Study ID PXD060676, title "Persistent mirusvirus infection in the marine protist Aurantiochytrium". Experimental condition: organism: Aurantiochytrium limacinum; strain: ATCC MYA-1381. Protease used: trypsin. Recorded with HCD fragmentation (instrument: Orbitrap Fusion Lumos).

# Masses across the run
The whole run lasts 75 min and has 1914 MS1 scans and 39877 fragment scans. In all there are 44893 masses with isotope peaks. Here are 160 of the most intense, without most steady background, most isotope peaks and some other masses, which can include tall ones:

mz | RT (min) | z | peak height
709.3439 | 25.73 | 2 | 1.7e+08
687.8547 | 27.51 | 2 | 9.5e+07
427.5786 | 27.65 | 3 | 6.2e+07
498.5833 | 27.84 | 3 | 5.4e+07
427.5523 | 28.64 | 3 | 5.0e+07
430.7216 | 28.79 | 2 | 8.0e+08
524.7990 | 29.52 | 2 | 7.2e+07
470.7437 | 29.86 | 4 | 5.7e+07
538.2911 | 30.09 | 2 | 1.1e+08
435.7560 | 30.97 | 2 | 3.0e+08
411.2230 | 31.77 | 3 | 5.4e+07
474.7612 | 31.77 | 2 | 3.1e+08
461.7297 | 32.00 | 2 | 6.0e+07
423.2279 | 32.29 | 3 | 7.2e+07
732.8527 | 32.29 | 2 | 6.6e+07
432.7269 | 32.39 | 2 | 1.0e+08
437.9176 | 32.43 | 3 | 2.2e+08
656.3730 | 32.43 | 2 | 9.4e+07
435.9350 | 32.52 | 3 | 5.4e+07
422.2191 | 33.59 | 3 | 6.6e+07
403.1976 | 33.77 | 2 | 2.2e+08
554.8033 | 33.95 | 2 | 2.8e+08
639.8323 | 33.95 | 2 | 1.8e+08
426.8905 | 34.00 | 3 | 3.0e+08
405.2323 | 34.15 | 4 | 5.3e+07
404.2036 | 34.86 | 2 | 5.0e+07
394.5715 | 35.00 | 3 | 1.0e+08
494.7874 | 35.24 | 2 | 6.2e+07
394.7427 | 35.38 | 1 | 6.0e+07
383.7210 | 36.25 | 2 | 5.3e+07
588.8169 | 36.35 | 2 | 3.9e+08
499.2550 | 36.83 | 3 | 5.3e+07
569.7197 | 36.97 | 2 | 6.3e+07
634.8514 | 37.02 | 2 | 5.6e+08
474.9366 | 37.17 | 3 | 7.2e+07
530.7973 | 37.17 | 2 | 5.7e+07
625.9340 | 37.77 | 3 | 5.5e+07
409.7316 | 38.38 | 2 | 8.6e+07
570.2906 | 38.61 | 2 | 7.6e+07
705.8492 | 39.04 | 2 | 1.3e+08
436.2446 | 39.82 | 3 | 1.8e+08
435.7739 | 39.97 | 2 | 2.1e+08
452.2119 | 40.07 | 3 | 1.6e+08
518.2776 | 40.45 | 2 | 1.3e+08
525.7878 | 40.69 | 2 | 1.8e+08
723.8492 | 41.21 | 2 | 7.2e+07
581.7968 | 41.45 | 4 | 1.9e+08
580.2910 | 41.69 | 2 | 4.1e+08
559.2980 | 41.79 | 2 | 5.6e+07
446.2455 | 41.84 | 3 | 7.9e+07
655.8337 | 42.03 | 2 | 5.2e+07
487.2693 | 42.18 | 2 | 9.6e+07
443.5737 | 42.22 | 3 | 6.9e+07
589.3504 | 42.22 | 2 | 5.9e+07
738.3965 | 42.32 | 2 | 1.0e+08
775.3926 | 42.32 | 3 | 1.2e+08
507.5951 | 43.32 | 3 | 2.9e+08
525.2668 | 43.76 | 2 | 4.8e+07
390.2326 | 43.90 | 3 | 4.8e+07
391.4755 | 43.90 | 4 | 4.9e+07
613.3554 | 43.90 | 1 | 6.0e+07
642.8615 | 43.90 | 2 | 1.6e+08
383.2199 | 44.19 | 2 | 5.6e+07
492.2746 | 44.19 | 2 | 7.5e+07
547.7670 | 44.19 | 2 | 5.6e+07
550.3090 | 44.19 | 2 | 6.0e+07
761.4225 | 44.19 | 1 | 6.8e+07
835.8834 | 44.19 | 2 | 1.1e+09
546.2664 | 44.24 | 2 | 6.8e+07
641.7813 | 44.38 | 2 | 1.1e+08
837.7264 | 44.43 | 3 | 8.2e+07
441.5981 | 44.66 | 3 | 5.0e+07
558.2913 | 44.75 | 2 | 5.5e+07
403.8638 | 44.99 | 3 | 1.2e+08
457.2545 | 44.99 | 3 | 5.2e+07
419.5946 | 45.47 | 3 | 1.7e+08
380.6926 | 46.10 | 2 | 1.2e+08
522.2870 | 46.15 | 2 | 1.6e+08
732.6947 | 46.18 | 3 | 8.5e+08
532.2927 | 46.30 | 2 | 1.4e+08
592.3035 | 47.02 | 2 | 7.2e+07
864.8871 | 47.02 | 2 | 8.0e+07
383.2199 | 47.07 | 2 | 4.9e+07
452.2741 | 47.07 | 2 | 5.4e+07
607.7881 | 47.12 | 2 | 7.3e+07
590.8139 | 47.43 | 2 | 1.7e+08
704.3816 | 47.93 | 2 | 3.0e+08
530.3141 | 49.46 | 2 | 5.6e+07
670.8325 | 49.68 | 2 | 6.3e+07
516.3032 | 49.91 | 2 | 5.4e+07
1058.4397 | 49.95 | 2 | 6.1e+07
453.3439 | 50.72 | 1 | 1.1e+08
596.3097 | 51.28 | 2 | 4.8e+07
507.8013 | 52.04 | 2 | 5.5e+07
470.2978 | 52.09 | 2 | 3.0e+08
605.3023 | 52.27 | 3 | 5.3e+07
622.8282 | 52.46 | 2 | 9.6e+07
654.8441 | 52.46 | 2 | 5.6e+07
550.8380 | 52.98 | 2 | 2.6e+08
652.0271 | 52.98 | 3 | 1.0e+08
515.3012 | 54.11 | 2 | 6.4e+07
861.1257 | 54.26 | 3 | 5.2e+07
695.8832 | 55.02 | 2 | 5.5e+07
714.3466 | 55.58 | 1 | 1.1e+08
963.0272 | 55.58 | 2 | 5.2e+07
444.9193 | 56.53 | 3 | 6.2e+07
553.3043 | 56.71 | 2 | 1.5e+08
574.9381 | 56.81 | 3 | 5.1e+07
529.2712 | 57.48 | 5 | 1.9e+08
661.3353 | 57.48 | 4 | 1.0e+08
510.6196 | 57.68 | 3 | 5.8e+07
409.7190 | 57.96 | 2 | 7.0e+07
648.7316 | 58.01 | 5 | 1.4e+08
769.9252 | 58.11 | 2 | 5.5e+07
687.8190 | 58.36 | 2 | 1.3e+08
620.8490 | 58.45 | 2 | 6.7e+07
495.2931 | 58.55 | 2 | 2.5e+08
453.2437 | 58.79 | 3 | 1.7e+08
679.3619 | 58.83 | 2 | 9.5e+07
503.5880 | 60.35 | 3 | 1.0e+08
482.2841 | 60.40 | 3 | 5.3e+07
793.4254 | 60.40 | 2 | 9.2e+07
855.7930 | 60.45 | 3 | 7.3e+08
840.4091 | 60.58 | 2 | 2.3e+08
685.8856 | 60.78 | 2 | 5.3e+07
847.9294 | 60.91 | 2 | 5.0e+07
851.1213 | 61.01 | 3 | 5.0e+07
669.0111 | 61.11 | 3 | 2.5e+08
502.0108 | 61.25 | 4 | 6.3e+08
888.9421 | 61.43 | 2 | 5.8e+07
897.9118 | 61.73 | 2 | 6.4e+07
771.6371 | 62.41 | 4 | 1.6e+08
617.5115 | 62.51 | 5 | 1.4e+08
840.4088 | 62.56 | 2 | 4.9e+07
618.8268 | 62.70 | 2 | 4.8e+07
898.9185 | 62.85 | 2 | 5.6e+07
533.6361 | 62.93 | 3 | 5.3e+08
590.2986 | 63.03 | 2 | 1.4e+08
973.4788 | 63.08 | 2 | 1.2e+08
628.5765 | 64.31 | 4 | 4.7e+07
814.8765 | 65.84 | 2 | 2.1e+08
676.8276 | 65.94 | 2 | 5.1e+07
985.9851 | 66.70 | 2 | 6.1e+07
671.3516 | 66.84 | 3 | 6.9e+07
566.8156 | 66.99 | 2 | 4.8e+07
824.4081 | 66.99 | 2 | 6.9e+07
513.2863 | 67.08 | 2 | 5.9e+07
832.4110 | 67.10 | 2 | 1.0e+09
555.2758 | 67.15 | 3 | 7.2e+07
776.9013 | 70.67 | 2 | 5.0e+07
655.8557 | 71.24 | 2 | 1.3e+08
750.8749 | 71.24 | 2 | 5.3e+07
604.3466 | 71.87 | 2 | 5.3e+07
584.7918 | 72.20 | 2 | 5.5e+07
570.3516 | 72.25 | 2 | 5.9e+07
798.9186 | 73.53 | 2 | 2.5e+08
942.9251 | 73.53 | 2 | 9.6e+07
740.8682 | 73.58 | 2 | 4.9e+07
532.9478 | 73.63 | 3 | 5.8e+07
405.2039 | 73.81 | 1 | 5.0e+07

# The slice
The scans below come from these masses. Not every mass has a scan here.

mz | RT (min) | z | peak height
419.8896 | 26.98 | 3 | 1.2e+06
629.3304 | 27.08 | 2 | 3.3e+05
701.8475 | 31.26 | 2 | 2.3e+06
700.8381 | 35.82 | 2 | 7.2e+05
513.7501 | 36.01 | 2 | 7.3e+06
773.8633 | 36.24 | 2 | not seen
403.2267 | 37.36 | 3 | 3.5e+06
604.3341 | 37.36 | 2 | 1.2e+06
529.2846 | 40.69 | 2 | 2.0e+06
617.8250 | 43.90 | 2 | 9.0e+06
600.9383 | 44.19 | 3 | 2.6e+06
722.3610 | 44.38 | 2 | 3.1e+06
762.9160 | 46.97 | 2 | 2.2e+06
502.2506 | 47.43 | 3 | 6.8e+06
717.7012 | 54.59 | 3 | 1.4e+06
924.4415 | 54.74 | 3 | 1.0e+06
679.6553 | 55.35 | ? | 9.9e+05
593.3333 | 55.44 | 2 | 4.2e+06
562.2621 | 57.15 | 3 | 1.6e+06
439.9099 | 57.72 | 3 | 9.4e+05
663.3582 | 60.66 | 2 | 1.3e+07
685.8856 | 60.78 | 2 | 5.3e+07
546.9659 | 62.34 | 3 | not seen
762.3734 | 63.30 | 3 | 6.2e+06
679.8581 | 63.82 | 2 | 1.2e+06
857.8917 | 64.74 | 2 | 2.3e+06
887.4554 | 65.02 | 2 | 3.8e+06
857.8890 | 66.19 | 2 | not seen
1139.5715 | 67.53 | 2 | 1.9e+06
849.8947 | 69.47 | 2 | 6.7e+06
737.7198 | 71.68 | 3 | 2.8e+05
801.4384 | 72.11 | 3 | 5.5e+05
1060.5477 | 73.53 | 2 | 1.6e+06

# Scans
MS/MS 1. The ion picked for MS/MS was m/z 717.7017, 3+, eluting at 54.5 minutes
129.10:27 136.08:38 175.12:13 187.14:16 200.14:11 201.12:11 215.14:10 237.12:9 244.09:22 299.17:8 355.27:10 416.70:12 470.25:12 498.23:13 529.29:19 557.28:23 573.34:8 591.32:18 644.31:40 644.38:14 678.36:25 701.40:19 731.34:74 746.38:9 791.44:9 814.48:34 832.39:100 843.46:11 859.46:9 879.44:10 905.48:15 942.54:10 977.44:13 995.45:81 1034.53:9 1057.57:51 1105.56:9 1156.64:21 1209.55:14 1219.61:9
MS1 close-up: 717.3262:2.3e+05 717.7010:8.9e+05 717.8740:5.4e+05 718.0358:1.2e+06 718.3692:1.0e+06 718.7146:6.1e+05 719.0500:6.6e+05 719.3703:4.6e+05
Rank 1: not identified

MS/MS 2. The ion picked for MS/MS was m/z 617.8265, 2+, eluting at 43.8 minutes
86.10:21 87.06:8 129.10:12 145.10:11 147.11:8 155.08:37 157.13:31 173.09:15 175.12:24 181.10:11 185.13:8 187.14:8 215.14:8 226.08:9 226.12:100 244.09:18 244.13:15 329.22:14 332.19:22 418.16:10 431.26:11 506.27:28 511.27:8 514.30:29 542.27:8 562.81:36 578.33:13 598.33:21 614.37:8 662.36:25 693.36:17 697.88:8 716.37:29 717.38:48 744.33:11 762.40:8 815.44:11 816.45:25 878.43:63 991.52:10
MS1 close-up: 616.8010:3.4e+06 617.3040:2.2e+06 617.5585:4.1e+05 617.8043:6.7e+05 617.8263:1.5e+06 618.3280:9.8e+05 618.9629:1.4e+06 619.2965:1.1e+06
Rank 1: ATAIGQDFVNAK
P(correct): 0.99
Peak identities:
147.11,y1
332.19,y3
431.26,y4
578.33,y5
693.36,y6
878.43,y8
991.52,y9
173.09,b2
244.13,b3
129.10,y1-H2O
155.08,b2-H2O
226.12,b3-H2O
145.10,a2
157.13,internal-AI-CO
185.13,internal-AI
244.09,internal-QD
86.10,Imm-L/I
87.06,Imm-N

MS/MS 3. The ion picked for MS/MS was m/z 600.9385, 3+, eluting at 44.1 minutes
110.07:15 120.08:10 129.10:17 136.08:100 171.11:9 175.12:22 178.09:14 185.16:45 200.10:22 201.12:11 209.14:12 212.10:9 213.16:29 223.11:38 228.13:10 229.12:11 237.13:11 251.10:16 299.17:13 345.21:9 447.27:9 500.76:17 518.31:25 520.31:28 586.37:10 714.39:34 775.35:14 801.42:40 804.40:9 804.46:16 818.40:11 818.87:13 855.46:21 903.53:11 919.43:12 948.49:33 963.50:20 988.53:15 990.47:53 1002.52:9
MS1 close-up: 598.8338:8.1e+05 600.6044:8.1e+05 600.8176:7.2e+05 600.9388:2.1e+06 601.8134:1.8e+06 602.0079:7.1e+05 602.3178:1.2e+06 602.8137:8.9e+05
Rank 1: YSYEDGHFSPTNINR with an M+1 precursor
P(correct): 0.90
Peak identities:
175.12,y1
714.39,y6
801.42,y7
948.49,y8
775.35,y13^2
818.87,y14^2
251.10,b2
223.11,a2
228.13,internal-NI
110.07,Imm-H
120.08,Imm-F
136.08,Imm-Y

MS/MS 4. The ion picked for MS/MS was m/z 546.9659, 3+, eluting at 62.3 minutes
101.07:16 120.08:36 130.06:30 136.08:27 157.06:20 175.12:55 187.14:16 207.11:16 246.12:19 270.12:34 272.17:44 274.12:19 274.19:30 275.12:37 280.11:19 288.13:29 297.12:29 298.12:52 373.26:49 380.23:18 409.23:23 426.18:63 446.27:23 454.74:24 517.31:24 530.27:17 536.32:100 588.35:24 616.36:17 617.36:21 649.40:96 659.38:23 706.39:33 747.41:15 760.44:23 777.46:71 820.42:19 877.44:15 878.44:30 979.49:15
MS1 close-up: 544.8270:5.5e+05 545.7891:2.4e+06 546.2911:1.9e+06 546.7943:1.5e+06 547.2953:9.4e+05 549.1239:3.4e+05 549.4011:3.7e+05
Rank 1: THLVSPAMAAAAAITGR with an M+1 precursor
P(correct): 0.90
Peak identities:
175.12,y1
446.27,y4
517.31,y5
588.35,y6
659.38,y7
706.39,b7
454.74,b9^2
979.49,b10

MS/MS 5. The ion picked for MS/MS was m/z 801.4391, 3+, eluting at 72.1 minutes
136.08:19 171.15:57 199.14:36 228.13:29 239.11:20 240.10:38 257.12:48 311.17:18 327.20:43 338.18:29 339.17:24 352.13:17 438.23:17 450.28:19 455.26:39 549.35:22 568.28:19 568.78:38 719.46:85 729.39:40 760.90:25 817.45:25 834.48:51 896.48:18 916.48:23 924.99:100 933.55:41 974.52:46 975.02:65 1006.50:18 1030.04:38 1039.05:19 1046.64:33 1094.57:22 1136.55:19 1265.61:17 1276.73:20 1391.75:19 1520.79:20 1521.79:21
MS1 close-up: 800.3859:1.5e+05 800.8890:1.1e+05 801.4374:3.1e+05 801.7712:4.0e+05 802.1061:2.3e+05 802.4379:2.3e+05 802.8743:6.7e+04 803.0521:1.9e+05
Rank 1: VVQQVGGTIEDTELVN(deam)GLVFRK
P(correct): 0.99
Peak identities:
450.28,y3
549.35,y4
719.46,y6
834.48,y7
933.55,y8
1046.64,y9
1276.73,y11
1391.75,y12
1520.79,y13
760.90,y13^2
817.45,y14^2
896.48,y16^2
924.99,y17^2
974.52,y18^2
199.14,b2
327.20,b3
455.26,b4
1030.04,y19-NH3^2
438.23,b4-NH3
171.15,a2
228.13,internal-VQ
257.12,internal-QQ
975.02,y18^2 isotope
1521.79,y13 isotope

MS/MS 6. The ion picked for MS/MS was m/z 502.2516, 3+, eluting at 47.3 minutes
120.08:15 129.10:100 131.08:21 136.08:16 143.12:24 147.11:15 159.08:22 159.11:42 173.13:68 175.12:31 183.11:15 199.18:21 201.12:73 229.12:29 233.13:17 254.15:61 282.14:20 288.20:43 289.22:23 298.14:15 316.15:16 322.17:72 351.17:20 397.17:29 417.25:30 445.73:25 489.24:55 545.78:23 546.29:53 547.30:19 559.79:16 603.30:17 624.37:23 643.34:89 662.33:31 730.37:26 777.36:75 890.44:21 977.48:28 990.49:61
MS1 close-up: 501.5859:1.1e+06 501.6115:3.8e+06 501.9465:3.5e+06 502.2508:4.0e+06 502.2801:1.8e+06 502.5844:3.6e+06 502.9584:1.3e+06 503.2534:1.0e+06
Rank 1: EGLDLSLDEDEK(me)K
P(correct): 0.70
Next best: EGLDLSLDED(me)EKK - 0.10; EGLDLSLDE(me)DEKK - 0.05; EGLDLSLDEDE(me)KK - 0.05
Localization is not certain.
Peak identities under the best match:
147.11,y1
289.22,y2
662.33,y5
777.36,y6
890.44,y7
445.73,y7^2
977.48,y8
489.24,y8^2
545.78,y9^2
603.30,y10^2
129.10,y1-H2O
201.12,y3-NH3^2
282.14,b3-H2O
397.17,b4-H2O
159.08,a2
298.14,internal-DLS-H2O
316.15,internal-DLS

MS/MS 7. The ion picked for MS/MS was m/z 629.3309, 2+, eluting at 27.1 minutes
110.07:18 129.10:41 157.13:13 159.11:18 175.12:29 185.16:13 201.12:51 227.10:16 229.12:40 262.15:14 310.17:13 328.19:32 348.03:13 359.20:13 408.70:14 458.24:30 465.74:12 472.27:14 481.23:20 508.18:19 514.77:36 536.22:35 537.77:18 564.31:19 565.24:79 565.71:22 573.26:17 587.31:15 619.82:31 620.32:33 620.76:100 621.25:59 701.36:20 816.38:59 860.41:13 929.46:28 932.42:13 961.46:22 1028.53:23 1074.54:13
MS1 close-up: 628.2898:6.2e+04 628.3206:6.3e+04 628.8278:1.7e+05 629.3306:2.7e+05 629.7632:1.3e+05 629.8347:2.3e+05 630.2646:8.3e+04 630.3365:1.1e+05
Rank 1: EVVIDKDEGPR with an M+1 precursor
P(correct): 0.99
Peak identities:
175.12,y1
458.24,y4
573.26,y5
701.36,y6
816.38,y7
408.70,y7^2
929.46,y8
1028.53,y9
514.77,y9^2
564.31,y10^2
229.12,b2
328.19,b3
310.17,b3-H2O
201.12,a2
619.82,precursor-H2O^2
620.32,precursor-H2O^2 isotope

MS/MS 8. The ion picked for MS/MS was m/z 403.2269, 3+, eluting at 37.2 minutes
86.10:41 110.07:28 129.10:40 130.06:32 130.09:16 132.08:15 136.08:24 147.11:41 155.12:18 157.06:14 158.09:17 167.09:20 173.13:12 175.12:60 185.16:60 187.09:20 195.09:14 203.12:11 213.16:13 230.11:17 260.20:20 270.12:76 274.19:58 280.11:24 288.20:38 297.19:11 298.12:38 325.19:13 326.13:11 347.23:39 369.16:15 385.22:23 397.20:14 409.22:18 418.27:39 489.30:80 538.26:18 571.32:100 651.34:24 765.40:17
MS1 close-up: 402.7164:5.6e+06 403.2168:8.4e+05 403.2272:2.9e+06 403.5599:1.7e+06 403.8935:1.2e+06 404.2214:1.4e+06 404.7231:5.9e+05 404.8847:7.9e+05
Rank 1: VIVMGHPGEIR
P(correct): 0.99
Peak identities:
175.12,y1
288.20,y2
571.32,y5
765.40,y7
213.16,b2
158.09,y1-NH3
185.16,a2
326.13,internal-MGH
86.10,Imm-L/I
110.07,Imm-H

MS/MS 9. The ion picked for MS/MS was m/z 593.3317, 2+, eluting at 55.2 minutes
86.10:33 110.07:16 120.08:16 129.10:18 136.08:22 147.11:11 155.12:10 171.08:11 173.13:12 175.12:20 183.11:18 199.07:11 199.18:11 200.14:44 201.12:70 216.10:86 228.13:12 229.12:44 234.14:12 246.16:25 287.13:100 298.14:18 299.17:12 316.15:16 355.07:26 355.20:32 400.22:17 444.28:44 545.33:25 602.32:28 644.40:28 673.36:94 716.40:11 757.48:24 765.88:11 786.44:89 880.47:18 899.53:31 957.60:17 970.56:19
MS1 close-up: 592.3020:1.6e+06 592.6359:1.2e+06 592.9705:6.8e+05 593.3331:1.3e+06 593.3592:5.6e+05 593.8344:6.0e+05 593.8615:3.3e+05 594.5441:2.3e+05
Rank 1: TNALLANIEAR
P(correct): 0.98
Peak identities:
175.12,y1
246.16,y2
602.32,y5
673.36,y6
786.44,y7
899.53,y8
970.56,y9
216.10,b2
287.13,b3
400.22,b4
199.07,b2-NH3
200.14,internal-NI-CO
228.13,internal-NI
299.17,internal-NAL
86.10,Imm-L/I

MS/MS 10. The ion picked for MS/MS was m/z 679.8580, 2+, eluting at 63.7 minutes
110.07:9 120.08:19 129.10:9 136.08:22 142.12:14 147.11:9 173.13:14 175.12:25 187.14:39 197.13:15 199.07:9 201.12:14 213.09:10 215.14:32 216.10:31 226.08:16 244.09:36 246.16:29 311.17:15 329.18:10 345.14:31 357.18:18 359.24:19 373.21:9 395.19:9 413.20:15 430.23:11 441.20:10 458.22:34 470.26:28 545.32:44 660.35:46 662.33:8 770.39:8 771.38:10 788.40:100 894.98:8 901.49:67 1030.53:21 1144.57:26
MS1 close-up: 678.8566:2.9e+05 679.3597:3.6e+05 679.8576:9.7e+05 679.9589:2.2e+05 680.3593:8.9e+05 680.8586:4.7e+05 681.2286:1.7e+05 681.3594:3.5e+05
Rank 1: ITNEIQDWIAR
P(correct): 0.99
Peak identities:
175.12,y1
246.16,y2
359.24,y3
545.32,y4
660.35,y5
788.40,y6
901.49,y7
1030.53,y8
1144.57,y9
215.14,b2
329.18,b3
458.22,b4
770.39,y6-H2O
771.38,y6-NH3
197.13,b2-H2O
311.17,b3-H2O
441.20,b4-NH3
187.14,a2
430.23,a4
216.10,internal-TN
226.08,internal-NE-H2O
244.09,internal-NE
345.14,internal-TNE
357.18,internal-NEI

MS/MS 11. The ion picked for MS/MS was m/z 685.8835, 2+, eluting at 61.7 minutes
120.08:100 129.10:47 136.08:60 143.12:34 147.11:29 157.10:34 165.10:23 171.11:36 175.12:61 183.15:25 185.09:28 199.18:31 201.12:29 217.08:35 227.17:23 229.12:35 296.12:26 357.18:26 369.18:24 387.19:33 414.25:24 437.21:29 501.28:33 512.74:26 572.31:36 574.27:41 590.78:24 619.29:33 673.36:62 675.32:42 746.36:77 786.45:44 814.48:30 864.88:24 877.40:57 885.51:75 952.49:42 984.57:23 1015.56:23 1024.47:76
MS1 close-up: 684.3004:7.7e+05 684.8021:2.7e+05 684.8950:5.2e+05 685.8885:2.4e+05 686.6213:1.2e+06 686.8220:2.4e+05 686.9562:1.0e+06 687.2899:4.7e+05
Rank 1: VASEVANAIQGALK
P(correct): 0.90
Peak identities:
147.11,y1
814.48,y8
885.51,y9
171.11,b2
387.19,b4
129.10,y1-H2O
369.18,b4-H2O
143.12,a2

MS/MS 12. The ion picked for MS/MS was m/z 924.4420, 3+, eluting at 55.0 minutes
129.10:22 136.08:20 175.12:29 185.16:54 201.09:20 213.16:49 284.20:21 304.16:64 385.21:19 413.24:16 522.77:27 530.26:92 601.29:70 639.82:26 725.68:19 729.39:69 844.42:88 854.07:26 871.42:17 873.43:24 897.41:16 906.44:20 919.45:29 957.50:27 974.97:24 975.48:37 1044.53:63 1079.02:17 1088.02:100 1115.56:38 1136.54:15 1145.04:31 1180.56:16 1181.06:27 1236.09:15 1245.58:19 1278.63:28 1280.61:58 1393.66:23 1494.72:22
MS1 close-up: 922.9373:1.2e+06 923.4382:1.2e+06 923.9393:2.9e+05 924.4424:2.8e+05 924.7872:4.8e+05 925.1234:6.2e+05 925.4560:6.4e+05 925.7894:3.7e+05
Rank 1: VLSDMNPNSATFVDYASIDKAPEER with an M+2 precursor
P(correct): 0.95
Peak identities:
175.12,y1
304.16,y2
530.26,y4
601.29,y5
729.39,y6
844.42,y7
957.50,y8
1044.53,y9
522.77,y9^2
1115.56,y10
1278.63,y11
639.82,y11^2
1393.66,y12
906.44,y16^2
213.16,b2
185.16,a2
136.08,Imm-Y

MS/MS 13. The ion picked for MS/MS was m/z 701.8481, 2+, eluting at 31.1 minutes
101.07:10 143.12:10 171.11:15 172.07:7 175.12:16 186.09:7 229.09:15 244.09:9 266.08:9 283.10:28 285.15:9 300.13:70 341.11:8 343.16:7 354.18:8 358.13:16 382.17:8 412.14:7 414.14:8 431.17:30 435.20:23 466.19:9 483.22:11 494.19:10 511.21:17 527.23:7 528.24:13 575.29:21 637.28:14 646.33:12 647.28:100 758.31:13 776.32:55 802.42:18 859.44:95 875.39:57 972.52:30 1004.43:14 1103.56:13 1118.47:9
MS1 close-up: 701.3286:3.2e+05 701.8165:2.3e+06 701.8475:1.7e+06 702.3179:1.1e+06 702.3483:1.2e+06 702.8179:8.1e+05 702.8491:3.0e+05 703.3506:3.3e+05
Rank 1: NGQMIGVGAGQQSR
P(correct): 0.99
Peak identities:
175.12,y1
575.29,y5
646.33,y6
802.42,y8
859.44,y9
972.52,y10
1103.56,y11
172.07,b2
300.13,b3
431.17,b4
283.10,b3-NH3
414.14,b4-NH3
527.23,b5-NH3
143.12,internal-IG-CO
171.11,internal-IG
186.09,internal-GQ
285.15,internal-GVGA
101.07,Imm-Q

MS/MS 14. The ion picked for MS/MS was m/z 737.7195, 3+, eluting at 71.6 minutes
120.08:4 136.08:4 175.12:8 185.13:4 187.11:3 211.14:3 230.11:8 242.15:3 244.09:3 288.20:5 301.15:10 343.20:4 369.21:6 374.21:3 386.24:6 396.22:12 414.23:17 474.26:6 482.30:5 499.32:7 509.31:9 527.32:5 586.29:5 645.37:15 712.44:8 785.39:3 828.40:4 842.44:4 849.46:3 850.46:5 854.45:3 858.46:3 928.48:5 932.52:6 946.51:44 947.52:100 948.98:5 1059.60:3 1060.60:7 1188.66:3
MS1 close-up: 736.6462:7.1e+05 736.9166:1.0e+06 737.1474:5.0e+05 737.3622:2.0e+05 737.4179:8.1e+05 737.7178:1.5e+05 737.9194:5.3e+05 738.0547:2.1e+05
Rank 1: GGEVTFHGPGQIVGYPVLDLR
P(correct): 0.55
Peak identities:
175.12,y1
288.20,y2
712.44,y6
932.52,y8
244.09,b3
120.08,Imm-F
136.08,Imm-Y

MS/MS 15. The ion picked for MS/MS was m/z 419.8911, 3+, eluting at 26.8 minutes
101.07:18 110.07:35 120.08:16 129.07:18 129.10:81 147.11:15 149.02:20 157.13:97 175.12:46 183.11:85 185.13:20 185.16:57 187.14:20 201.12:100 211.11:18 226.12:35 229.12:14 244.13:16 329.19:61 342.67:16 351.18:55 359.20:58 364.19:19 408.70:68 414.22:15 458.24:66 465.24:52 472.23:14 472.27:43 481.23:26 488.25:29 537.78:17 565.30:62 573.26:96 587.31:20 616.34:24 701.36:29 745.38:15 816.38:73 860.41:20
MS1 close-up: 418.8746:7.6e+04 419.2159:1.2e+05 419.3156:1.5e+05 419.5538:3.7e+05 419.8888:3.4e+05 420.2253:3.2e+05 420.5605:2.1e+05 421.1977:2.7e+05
Rank 1: EVVIDKDEGPR with an M+1 precursor
P(correct): 0.99
Peak identities:
175.12,y1
329.19,y3
458.24,y4
573.26,y5
701.36,y6
351.18,y6^2
816.38,y7
408.70,y7^2
465.24,y8^2
229.12,b2
342.67,y6-NH3^2
211.11,b2-H2O
201.12,a2
244.13,internal-DK

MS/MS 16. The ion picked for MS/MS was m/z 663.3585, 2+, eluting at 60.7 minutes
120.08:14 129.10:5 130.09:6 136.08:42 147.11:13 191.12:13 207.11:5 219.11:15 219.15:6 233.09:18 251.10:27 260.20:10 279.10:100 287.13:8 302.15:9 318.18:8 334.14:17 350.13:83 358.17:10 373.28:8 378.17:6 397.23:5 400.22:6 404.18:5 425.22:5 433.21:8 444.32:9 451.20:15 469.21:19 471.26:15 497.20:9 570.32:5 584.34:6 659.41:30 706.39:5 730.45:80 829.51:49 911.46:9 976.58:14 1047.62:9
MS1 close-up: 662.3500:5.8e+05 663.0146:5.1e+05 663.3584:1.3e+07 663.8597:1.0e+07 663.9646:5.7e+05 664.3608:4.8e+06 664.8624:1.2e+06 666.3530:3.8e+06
Rank 1: YDAFVASQALIK
P(correct): 0.99
Peak identities:
147.11,y1
260.20,y2
373.28,y3
444.32,y4
659.41,y6
730.45,y7
829.51,y8
976.58,y9
1047.62,y10
279.10,b2
350.13,b3
497.20,b4
129.10,y1-H2O
130.09,y1-NH3
251.10,a2
469.21,a4
191.12,internal-AF-CO
219.11,internal-AF
287.13,internal-ASQ
318.18,internal-AFV
334.14,internal-DAF
358.17,internal-ASQA
400.22,internal-SQAL
433.21,internal-DAFV
120.08,Imm-F
136.08,Imm-Y

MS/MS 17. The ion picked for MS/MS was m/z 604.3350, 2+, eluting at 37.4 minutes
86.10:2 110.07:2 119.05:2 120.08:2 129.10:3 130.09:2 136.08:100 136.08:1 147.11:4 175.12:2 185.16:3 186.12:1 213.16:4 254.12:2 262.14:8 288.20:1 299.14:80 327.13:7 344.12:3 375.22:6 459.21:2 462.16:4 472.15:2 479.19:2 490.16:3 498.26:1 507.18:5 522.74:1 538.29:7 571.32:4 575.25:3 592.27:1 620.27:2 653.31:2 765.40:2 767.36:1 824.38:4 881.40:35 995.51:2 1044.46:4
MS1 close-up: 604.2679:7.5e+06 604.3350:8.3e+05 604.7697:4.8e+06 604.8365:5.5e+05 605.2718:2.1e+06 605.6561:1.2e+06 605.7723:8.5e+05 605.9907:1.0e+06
The same neutral mass as scan 8, at another charge and at about the same time. Recurring here: that scan's b2, y1, y2, y5 and y7.
Rank 1: VIVMGHPGEIR
P(correct): 0.65
Peak identities:
175.12,y1
288.20,y2
571.32,y5
765.40,y7
995.51,y9
498.26,y9^2
213.16,b2
185.16,a2
86.10,Imm-L/I
110.07,Imm-H

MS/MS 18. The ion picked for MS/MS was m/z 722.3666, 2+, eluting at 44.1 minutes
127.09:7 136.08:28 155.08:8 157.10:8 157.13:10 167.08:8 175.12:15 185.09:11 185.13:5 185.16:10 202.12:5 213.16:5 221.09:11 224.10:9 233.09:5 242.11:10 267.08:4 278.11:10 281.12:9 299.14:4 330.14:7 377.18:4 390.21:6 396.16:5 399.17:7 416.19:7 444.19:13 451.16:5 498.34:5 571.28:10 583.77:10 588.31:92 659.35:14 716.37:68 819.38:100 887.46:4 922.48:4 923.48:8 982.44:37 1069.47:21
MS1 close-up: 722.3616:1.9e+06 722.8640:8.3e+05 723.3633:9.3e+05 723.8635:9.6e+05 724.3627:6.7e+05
Rank 1: AIEDGANEDLQLR
P(correct): 0.40
Next best: GPGSDLVQEWLSR - 0.10
The evidence is split between these peptides.
Peak identities under the best match:
175.12,y1
887.46,y7
185.13,b2
157.13,a2

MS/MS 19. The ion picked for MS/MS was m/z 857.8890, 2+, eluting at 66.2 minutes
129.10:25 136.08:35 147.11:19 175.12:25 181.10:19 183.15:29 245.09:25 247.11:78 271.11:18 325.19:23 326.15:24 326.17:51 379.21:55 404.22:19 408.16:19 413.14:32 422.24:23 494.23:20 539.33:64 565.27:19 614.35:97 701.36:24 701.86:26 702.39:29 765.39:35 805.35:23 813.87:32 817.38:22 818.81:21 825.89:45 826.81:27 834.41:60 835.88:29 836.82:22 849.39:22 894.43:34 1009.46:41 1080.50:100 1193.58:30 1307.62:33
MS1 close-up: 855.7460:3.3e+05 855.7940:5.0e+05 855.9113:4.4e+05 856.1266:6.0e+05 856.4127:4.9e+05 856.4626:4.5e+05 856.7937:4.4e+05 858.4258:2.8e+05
Rank 1: unassigned

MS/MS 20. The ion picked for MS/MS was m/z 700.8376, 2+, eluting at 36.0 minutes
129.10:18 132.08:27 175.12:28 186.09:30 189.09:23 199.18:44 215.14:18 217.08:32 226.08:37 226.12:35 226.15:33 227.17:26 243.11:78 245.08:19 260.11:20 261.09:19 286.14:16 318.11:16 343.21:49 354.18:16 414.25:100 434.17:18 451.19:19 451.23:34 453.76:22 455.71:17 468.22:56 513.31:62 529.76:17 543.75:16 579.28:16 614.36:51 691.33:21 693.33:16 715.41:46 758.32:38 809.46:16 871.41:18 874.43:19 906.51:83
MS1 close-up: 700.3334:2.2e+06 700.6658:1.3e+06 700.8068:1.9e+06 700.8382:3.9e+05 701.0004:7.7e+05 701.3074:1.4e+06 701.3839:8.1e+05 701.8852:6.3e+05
Rank 1: ELASQIHDEAMR with an M+1 precursor
P(correct): 0.80
Peak identities:
175.12,y1
758.32,y6
871.41,y7
543.75,y9^2
579.28,y10^2
215.14,a2
691.33,precursor-H2O^2

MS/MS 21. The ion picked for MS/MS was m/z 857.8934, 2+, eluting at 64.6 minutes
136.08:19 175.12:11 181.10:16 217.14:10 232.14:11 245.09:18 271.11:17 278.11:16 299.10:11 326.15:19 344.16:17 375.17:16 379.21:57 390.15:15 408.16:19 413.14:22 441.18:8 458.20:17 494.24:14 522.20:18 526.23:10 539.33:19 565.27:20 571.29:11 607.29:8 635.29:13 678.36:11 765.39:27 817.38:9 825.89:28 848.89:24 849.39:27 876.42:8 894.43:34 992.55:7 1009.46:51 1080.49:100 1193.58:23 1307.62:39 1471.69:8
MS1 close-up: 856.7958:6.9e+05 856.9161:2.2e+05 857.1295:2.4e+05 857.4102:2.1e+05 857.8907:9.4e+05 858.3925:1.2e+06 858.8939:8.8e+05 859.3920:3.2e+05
Rank 1: no confident match

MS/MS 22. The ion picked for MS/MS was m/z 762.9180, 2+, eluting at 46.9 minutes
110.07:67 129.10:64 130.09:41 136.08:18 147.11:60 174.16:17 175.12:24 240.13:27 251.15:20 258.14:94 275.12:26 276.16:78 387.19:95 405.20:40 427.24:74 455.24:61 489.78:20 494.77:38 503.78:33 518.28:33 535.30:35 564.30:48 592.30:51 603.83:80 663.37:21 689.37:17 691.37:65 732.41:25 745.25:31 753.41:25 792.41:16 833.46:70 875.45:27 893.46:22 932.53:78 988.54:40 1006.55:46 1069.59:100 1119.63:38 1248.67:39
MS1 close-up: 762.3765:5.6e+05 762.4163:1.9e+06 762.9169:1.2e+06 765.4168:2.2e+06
Rank 1: FGLHHVTTLIEEK with an M+1 precursor
P(correct): 0.99
Peak identities:
147.11,y1
276.16,y2
405.20,y3
518.28,y4
732.41,y6
833.46,y7
932.53,y8
1069.59,y9
535.30,y9^2
603.83,y10^2
455.24,b4
592.30,b5
691.37,b6
792.41,b7
893.46,b8
1006.55,b9
503.78,b9^2
1119.63,b10
1248.67,b11
129.10,y1-H2O
130.09,y1-NH3
258.14,y2-H2O
387.19,y3-H2O
875.45,b8-H2O
988.54,b9-H2O
494.77,b9-H2O^2
427.24,a4
564.30,a5
663.37,a6
753.41,precursor-H2O^2
251.15,internal-LH
275.12,internal-HH
110.07,Imm-H

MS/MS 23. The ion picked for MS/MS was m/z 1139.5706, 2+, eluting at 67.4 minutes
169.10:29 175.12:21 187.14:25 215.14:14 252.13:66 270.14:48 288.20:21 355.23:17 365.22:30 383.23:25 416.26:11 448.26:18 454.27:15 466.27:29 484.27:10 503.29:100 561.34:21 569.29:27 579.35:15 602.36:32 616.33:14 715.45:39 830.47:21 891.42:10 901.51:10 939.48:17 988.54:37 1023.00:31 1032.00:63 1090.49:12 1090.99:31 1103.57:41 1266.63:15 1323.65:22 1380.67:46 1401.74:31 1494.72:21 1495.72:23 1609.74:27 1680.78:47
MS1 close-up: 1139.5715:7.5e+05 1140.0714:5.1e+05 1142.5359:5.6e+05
Rank 1: TLPATIADNGGYDSADLVSQLR with an M+1 precursor
P(correct): 0.99
Peak identities:
175.12,y1
288.20,y2
416.26,y3
503.29,y4
602.36,y5
715.45,y6
830.47,y7
901.51,y8
988.54,y9
1103.57,y10
1266.63,y11
1323.65,y12
1380.67,y13
1494.72,y14
1609.74,y15
1680.78,y16
1032.00,y20^2
215.14,b2
383.23,b4
484.27,b5
1023.00,y20-H2O^2
365.22,b4-H2O
466.27,b5-H2O
579.35,b6-H2O
187.14,a2
355.23,a4
169.10,internal-PA
252.13,internal-PAT-H2O
270.14,internal-PAT
454.27,internal-PATIA
569.29,internal-PATIAD
1495.72,y14 isotope

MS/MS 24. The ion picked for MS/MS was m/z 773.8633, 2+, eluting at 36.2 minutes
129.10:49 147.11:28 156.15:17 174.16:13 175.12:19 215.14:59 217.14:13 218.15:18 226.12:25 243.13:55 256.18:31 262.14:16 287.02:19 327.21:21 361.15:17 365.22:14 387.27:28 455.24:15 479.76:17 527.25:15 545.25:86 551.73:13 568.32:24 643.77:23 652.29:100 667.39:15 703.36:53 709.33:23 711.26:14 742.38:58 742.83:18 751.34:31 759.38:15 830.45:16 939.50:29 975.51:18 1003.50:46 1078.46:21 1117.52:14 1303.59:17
Rank 1: IEADGDDYVINGHK with an M+1 precursor
P(correct): 0.99
Peak identities:
147.11,y1
455.24,y4
568.32,y5
667.39,y6
830.45,y7
1117.52,y10
1303.59,y12
652.29,y12^2
243.13,b2
129.10,y1-H2O
643.77,y12-NH3^2
215.14,a2

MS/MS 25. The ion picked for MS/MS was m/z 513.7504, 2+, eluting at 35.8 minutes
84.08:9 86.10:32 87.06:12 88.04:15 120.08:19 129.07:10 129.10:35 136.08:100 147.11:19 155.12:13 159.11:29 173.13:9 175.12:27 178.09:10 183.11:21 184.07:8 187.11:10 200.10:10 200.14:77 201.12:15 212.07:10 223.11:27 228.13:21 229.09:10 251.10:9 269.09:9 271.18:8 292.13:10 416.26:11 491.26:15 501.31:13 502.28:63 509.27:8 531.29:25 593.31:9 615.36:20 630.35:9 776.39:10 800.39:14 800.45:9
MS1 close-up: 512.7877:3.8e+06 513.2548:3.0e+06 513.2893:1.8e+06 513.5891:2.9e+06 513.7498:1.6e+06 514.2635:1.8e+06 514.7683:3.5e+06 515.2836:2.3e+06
Rank 1: YSDAVAAAMK
P(correct): 0.90
Peak identities:
147.11,y1
491.26,y5
776.39,y8
251.10,b2
129.10,y1-H2O
223.11,a2
84.08,Imm-K-NH3
88.04,Imm-D
136.08,Imm-Y

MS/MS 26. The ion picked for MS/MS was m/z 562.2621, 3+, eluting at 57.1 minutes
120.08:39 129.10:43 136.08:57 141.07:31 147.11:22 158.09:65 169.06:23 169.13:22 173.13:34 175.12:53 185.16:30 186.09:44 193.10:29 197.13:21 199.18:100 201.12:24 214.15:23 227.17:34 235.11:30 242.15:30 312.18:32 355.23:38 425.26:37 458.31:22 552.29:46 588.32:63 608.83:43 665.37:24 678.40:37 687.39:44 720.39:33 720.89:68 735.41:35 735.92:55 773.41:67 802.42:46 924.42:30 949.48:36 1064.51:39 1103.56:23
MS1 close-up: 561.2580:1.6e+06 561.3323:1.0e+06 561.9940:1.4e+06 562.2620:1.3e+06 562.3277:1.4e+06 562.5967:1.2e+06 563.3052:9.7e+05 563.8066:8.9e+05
Rank 1: NAAGSGYDFDVYLHR
P(correct): 0.99
Peak identities:
175.12,y1
312.18,y2
425.26,y3
588.32,y4
687.39,y5
802.42,y6
949.48,y7
1064.51,y8
186.09,b2
169.06,b2-NH3
158.09,a2
120.08,Imm-F
136.08,Imm-Y

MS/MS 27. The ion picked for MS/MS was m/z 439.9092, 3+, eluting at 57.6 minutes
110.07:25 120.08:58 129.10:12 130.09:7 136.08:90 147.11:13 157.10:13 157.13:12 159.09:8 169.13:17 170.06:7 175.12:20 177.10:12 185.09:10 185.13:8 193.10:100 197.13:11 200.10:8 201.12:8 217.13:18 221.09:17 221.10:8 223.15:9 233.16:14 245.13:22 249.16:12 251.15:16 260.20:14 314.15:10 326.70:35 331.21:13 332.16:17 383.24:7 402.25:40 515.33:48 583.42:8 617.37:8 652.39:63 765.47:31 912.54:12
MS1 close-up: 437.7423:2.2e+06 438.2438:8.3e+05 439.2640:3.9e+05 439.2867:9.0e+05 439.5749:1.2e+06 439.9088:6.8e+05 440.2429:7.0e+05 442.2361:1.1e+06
Rank 1: GYSPFIHLAGVR with an M+1 precursor
P(correct): 0.99
Peak identities:
175.12,y1
331.21,y3
402.25,y4
515.33,y5
652.39,y6
326.70,y6^2
765.47,y7
383.24,y7^2
912.54,y8
221.09,b2
193.10,a2
129.10,internal-GV-CO
157.10,internal-GV
157.13,internal-LA-CO
185.09,internal-SP
185.13,internal-LA
217.13,internal-PF-CO
223.15,internal-IH-CO
245.13,internal-PF
251.15,internal-IH
314.15,internal-SPF-H2O
332.16,internal-SPF
110.07,Imm-H
120.08,Imm-F
136.08,Imm-Y

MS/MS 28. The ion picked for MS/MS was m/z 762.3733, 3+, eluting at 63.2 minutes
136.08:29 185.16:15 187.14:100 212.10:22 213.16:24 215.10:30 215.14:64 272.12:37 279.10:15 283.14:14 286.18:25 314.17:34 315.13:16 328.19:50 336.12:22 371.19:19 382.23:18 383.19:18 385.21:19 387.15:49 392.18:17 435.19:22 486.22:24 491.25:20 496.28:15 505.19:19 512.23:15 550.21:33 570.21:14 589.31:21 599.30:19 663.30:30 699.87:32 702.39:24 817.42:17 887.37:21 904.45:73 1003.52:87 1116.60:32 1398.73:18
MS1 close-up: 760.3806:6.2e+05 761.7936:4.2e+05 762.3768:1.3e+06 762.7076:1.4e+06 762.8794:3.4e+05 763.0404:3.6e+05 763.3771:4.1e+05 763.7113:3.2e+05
Rank 1: unassigned

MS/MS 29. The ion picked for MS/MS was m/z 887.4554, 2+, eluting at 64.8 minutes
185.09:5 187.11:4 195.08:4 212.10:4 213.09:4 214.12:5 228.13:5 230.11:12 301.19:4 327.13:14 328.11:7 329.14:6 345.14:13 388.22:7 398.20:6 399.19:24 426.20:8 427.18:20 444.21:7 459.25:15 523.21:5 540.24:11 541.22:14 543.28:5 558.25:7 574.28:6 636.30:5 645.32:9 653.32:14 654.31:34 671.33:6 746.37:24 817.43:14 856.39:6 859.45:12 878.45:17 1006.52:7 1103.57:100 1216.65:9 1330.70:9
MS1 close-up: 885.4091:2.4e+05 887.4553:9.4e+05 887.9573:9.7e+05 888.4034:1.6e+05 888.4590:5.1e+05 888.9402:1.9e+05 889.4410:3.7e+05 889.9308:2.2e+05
Rank 1: QTDVNLPFITADASGPK
P(correct): 0.99
Peak identities:
301.19,y3
388.22,y4
459.25,y5
574.28,y6
645.32,y7
746.37,y8
859.45,y9
1006.52,y10
1103.57,y11
1216.65,y12
1330.70,y13
230.11,b2
345.14,b3
444.21,b4
558.25,b5
671.33,b6
212.10,b2-H2O
213.09,b2-NH3
327.13,b3-H2O
328.11,b3-NH3
426.20,b4-H2O
427.18,b4-NH3
540.24,b5-H2O
541.22,b5-NH3
653.32,b6-H2O
654.31,b6-NH3
878.45,precursor-H2O^2
214.12,internal-VN
228.13,internal-NL
329.14,internal-DVN

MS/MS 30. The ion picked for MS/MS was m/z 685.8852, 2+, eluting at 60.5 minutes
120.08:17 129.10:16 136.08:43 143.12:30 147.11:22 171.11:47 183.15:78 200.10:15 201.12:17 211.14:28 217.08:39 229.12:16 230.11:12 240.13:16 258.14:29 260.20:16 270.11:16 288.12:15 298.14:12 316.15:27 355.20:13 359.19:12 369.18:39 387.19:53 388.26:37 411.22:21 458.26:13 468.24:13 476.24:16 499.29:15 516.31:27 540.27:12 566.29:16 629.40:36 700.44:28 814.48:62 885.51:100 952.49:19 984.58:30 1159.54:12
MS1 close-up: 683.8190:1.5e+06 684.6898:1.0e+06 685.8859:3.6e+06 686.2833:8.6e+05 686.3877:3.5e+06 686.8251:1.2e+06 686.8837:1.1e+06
The same precursor as scan 11. Recurring here: scan 11's b2, b4, y1, y8 and y9.
Rank 1: VASEVANAIQGALK
P(correct): 0.99
Peak identities:
147.11,y1
260.20,y2
388.26,y4
516.31,y5
629.40,y6
700.44,y7
814.48,y8
885.51,y9
984.58,y10
171.11,b2
258.14,b3
387.19,b4
129.10,y1-H2O
499.29,y5-NH3
240.13,b3-H2O
369.18,b4-H2O
468.24,b5-H2O
143.12,a2
359.19,a4
201.12,internal-EV-CO
217.08,internal-SE
229.12,internal-EV
270.11,internal-ASE-H2O
288.12,internal-ASE
298.14,internal-SEV-H2O
316.15,internal-SEV

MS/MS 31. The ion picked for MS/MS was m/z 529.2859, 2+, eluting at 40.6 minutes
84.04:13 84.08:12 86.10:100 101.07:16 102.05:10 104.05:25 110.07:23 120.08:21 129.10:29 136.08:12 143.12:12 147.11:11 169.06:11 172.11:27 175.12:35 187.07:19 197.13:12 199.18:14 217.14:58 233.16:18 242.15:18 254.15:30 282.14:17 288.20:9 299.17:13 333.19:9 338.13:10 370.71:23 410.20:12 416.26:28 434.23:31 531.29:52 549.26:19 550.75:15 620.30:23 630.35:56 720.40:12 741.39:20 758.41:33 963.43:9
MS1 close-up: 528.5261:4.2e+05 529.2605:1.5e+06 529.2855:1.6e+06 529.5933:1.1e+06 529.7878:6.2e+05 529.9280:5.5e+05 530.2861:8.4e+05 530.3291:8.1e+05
Rank 1: EGIQVDQIR
P(correct): 0.99
Peak identities:
175.12,y1
288.20,y2
416.26,y3
531.29,y4
630.35,y5
758.41,y6
187.07,b2
741.39,y6-NH3
370.71,y6-H2O^2
169.06,b2-H2O
282.14,b3-H2O
410.20,b4-H2O
102.05,a1
242.15,internal-IQ
299.17,internal-GIQ
84.04,Imm-E-H2O
86.10,Imm-L/I
101.07,Imm-Q

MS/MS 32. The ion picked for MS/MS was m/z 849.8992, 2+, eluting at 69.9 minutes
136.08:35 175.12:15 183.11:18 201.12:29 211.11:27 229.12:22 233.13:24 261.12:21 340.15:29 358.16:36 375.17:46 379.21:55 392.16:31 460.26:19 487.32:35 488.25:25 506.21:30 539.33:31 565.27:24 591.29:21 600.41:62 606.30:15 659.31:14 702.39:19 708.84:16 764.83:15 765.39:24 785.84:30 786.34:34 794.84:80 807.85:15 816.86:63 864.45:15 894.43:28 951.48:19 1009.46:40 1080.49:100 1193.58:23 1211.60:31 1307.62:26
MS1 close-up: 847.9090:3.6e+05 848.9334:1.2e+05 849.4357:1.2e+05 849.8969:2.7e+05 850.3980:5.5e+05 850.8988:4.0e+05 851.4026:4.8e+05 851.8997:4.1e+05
Rank 1: unknown

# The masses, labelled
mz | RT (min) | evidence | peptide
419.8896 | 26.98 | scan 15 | EVVIDKDEGPR with an M+1 precursor
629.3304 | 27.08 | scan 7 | EVVIDKDEGPR with an M+1 precursor
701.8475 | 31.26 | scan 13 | NGQMIGVGAGQQSR
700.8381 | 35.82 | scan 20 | ELASQIHDEAMR with an M+1 precursor (uncertain)
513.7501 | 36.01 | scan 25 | YSDAVAAAMK
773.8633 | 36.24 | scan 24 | IEADGDDYVINGHK with an M+1 precursor
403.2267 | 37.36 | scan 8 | VIVMGHPGEIR
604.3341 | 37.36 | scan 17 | VIVMGHPGEIR (uncertain)
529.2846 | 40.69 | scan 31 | EGIQVDQIR
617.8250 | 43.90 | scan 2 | ATAIGQDFVNAK
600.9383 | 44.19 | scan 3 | YSYEDGHFSPTNINR with an M+1 precursor
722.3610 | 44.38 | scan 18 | AIEDGANEDLQLR (only a guess)
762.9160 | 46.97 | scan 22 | FGLHHVTTLIEEK with an M+1 precursor
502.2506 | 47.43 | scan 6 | EGLDLSLDEDEK(me)K (site uncertain)
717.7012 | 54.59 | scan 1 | unknown
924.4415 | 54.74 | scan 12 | VLSDMNPNSATFVDYASIDKAPEER with an M+2 precursor
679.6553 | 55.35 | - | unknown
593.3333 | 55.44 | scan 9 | TNALLANIEAR
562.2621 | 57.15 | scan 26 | NAAGSGYDFDVYLHR
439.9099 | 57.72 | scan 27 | GYSPFIHLAGVR with an M+1 precursor
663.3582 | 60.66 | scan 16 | YDAFVASQALIK
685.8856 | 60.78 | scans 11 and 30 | VASEVANAIQGALK
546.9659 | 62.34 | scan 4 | THLVSPAMAAAAAITGR with an M+1 precursor
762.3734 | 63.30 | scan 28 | unknown
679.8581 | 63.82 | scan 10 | ITNEIQDWIAR
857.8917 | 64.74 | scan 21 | unknown
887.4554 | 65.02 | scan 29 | QTDVNLPFITADASGPK
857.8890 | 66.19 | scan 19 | unknown
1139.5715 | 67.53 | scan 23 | TLPATIADNGGYDSADLVSQLR with an M+1 precursor
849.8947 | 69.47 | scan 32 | unknown
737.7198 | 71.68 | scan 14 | GGEVTFHGPGQIVGYPVLDLR (uncertain)
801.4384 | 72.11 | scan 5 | VVQQVGGTIEDTELVN(deam)GLVFRK
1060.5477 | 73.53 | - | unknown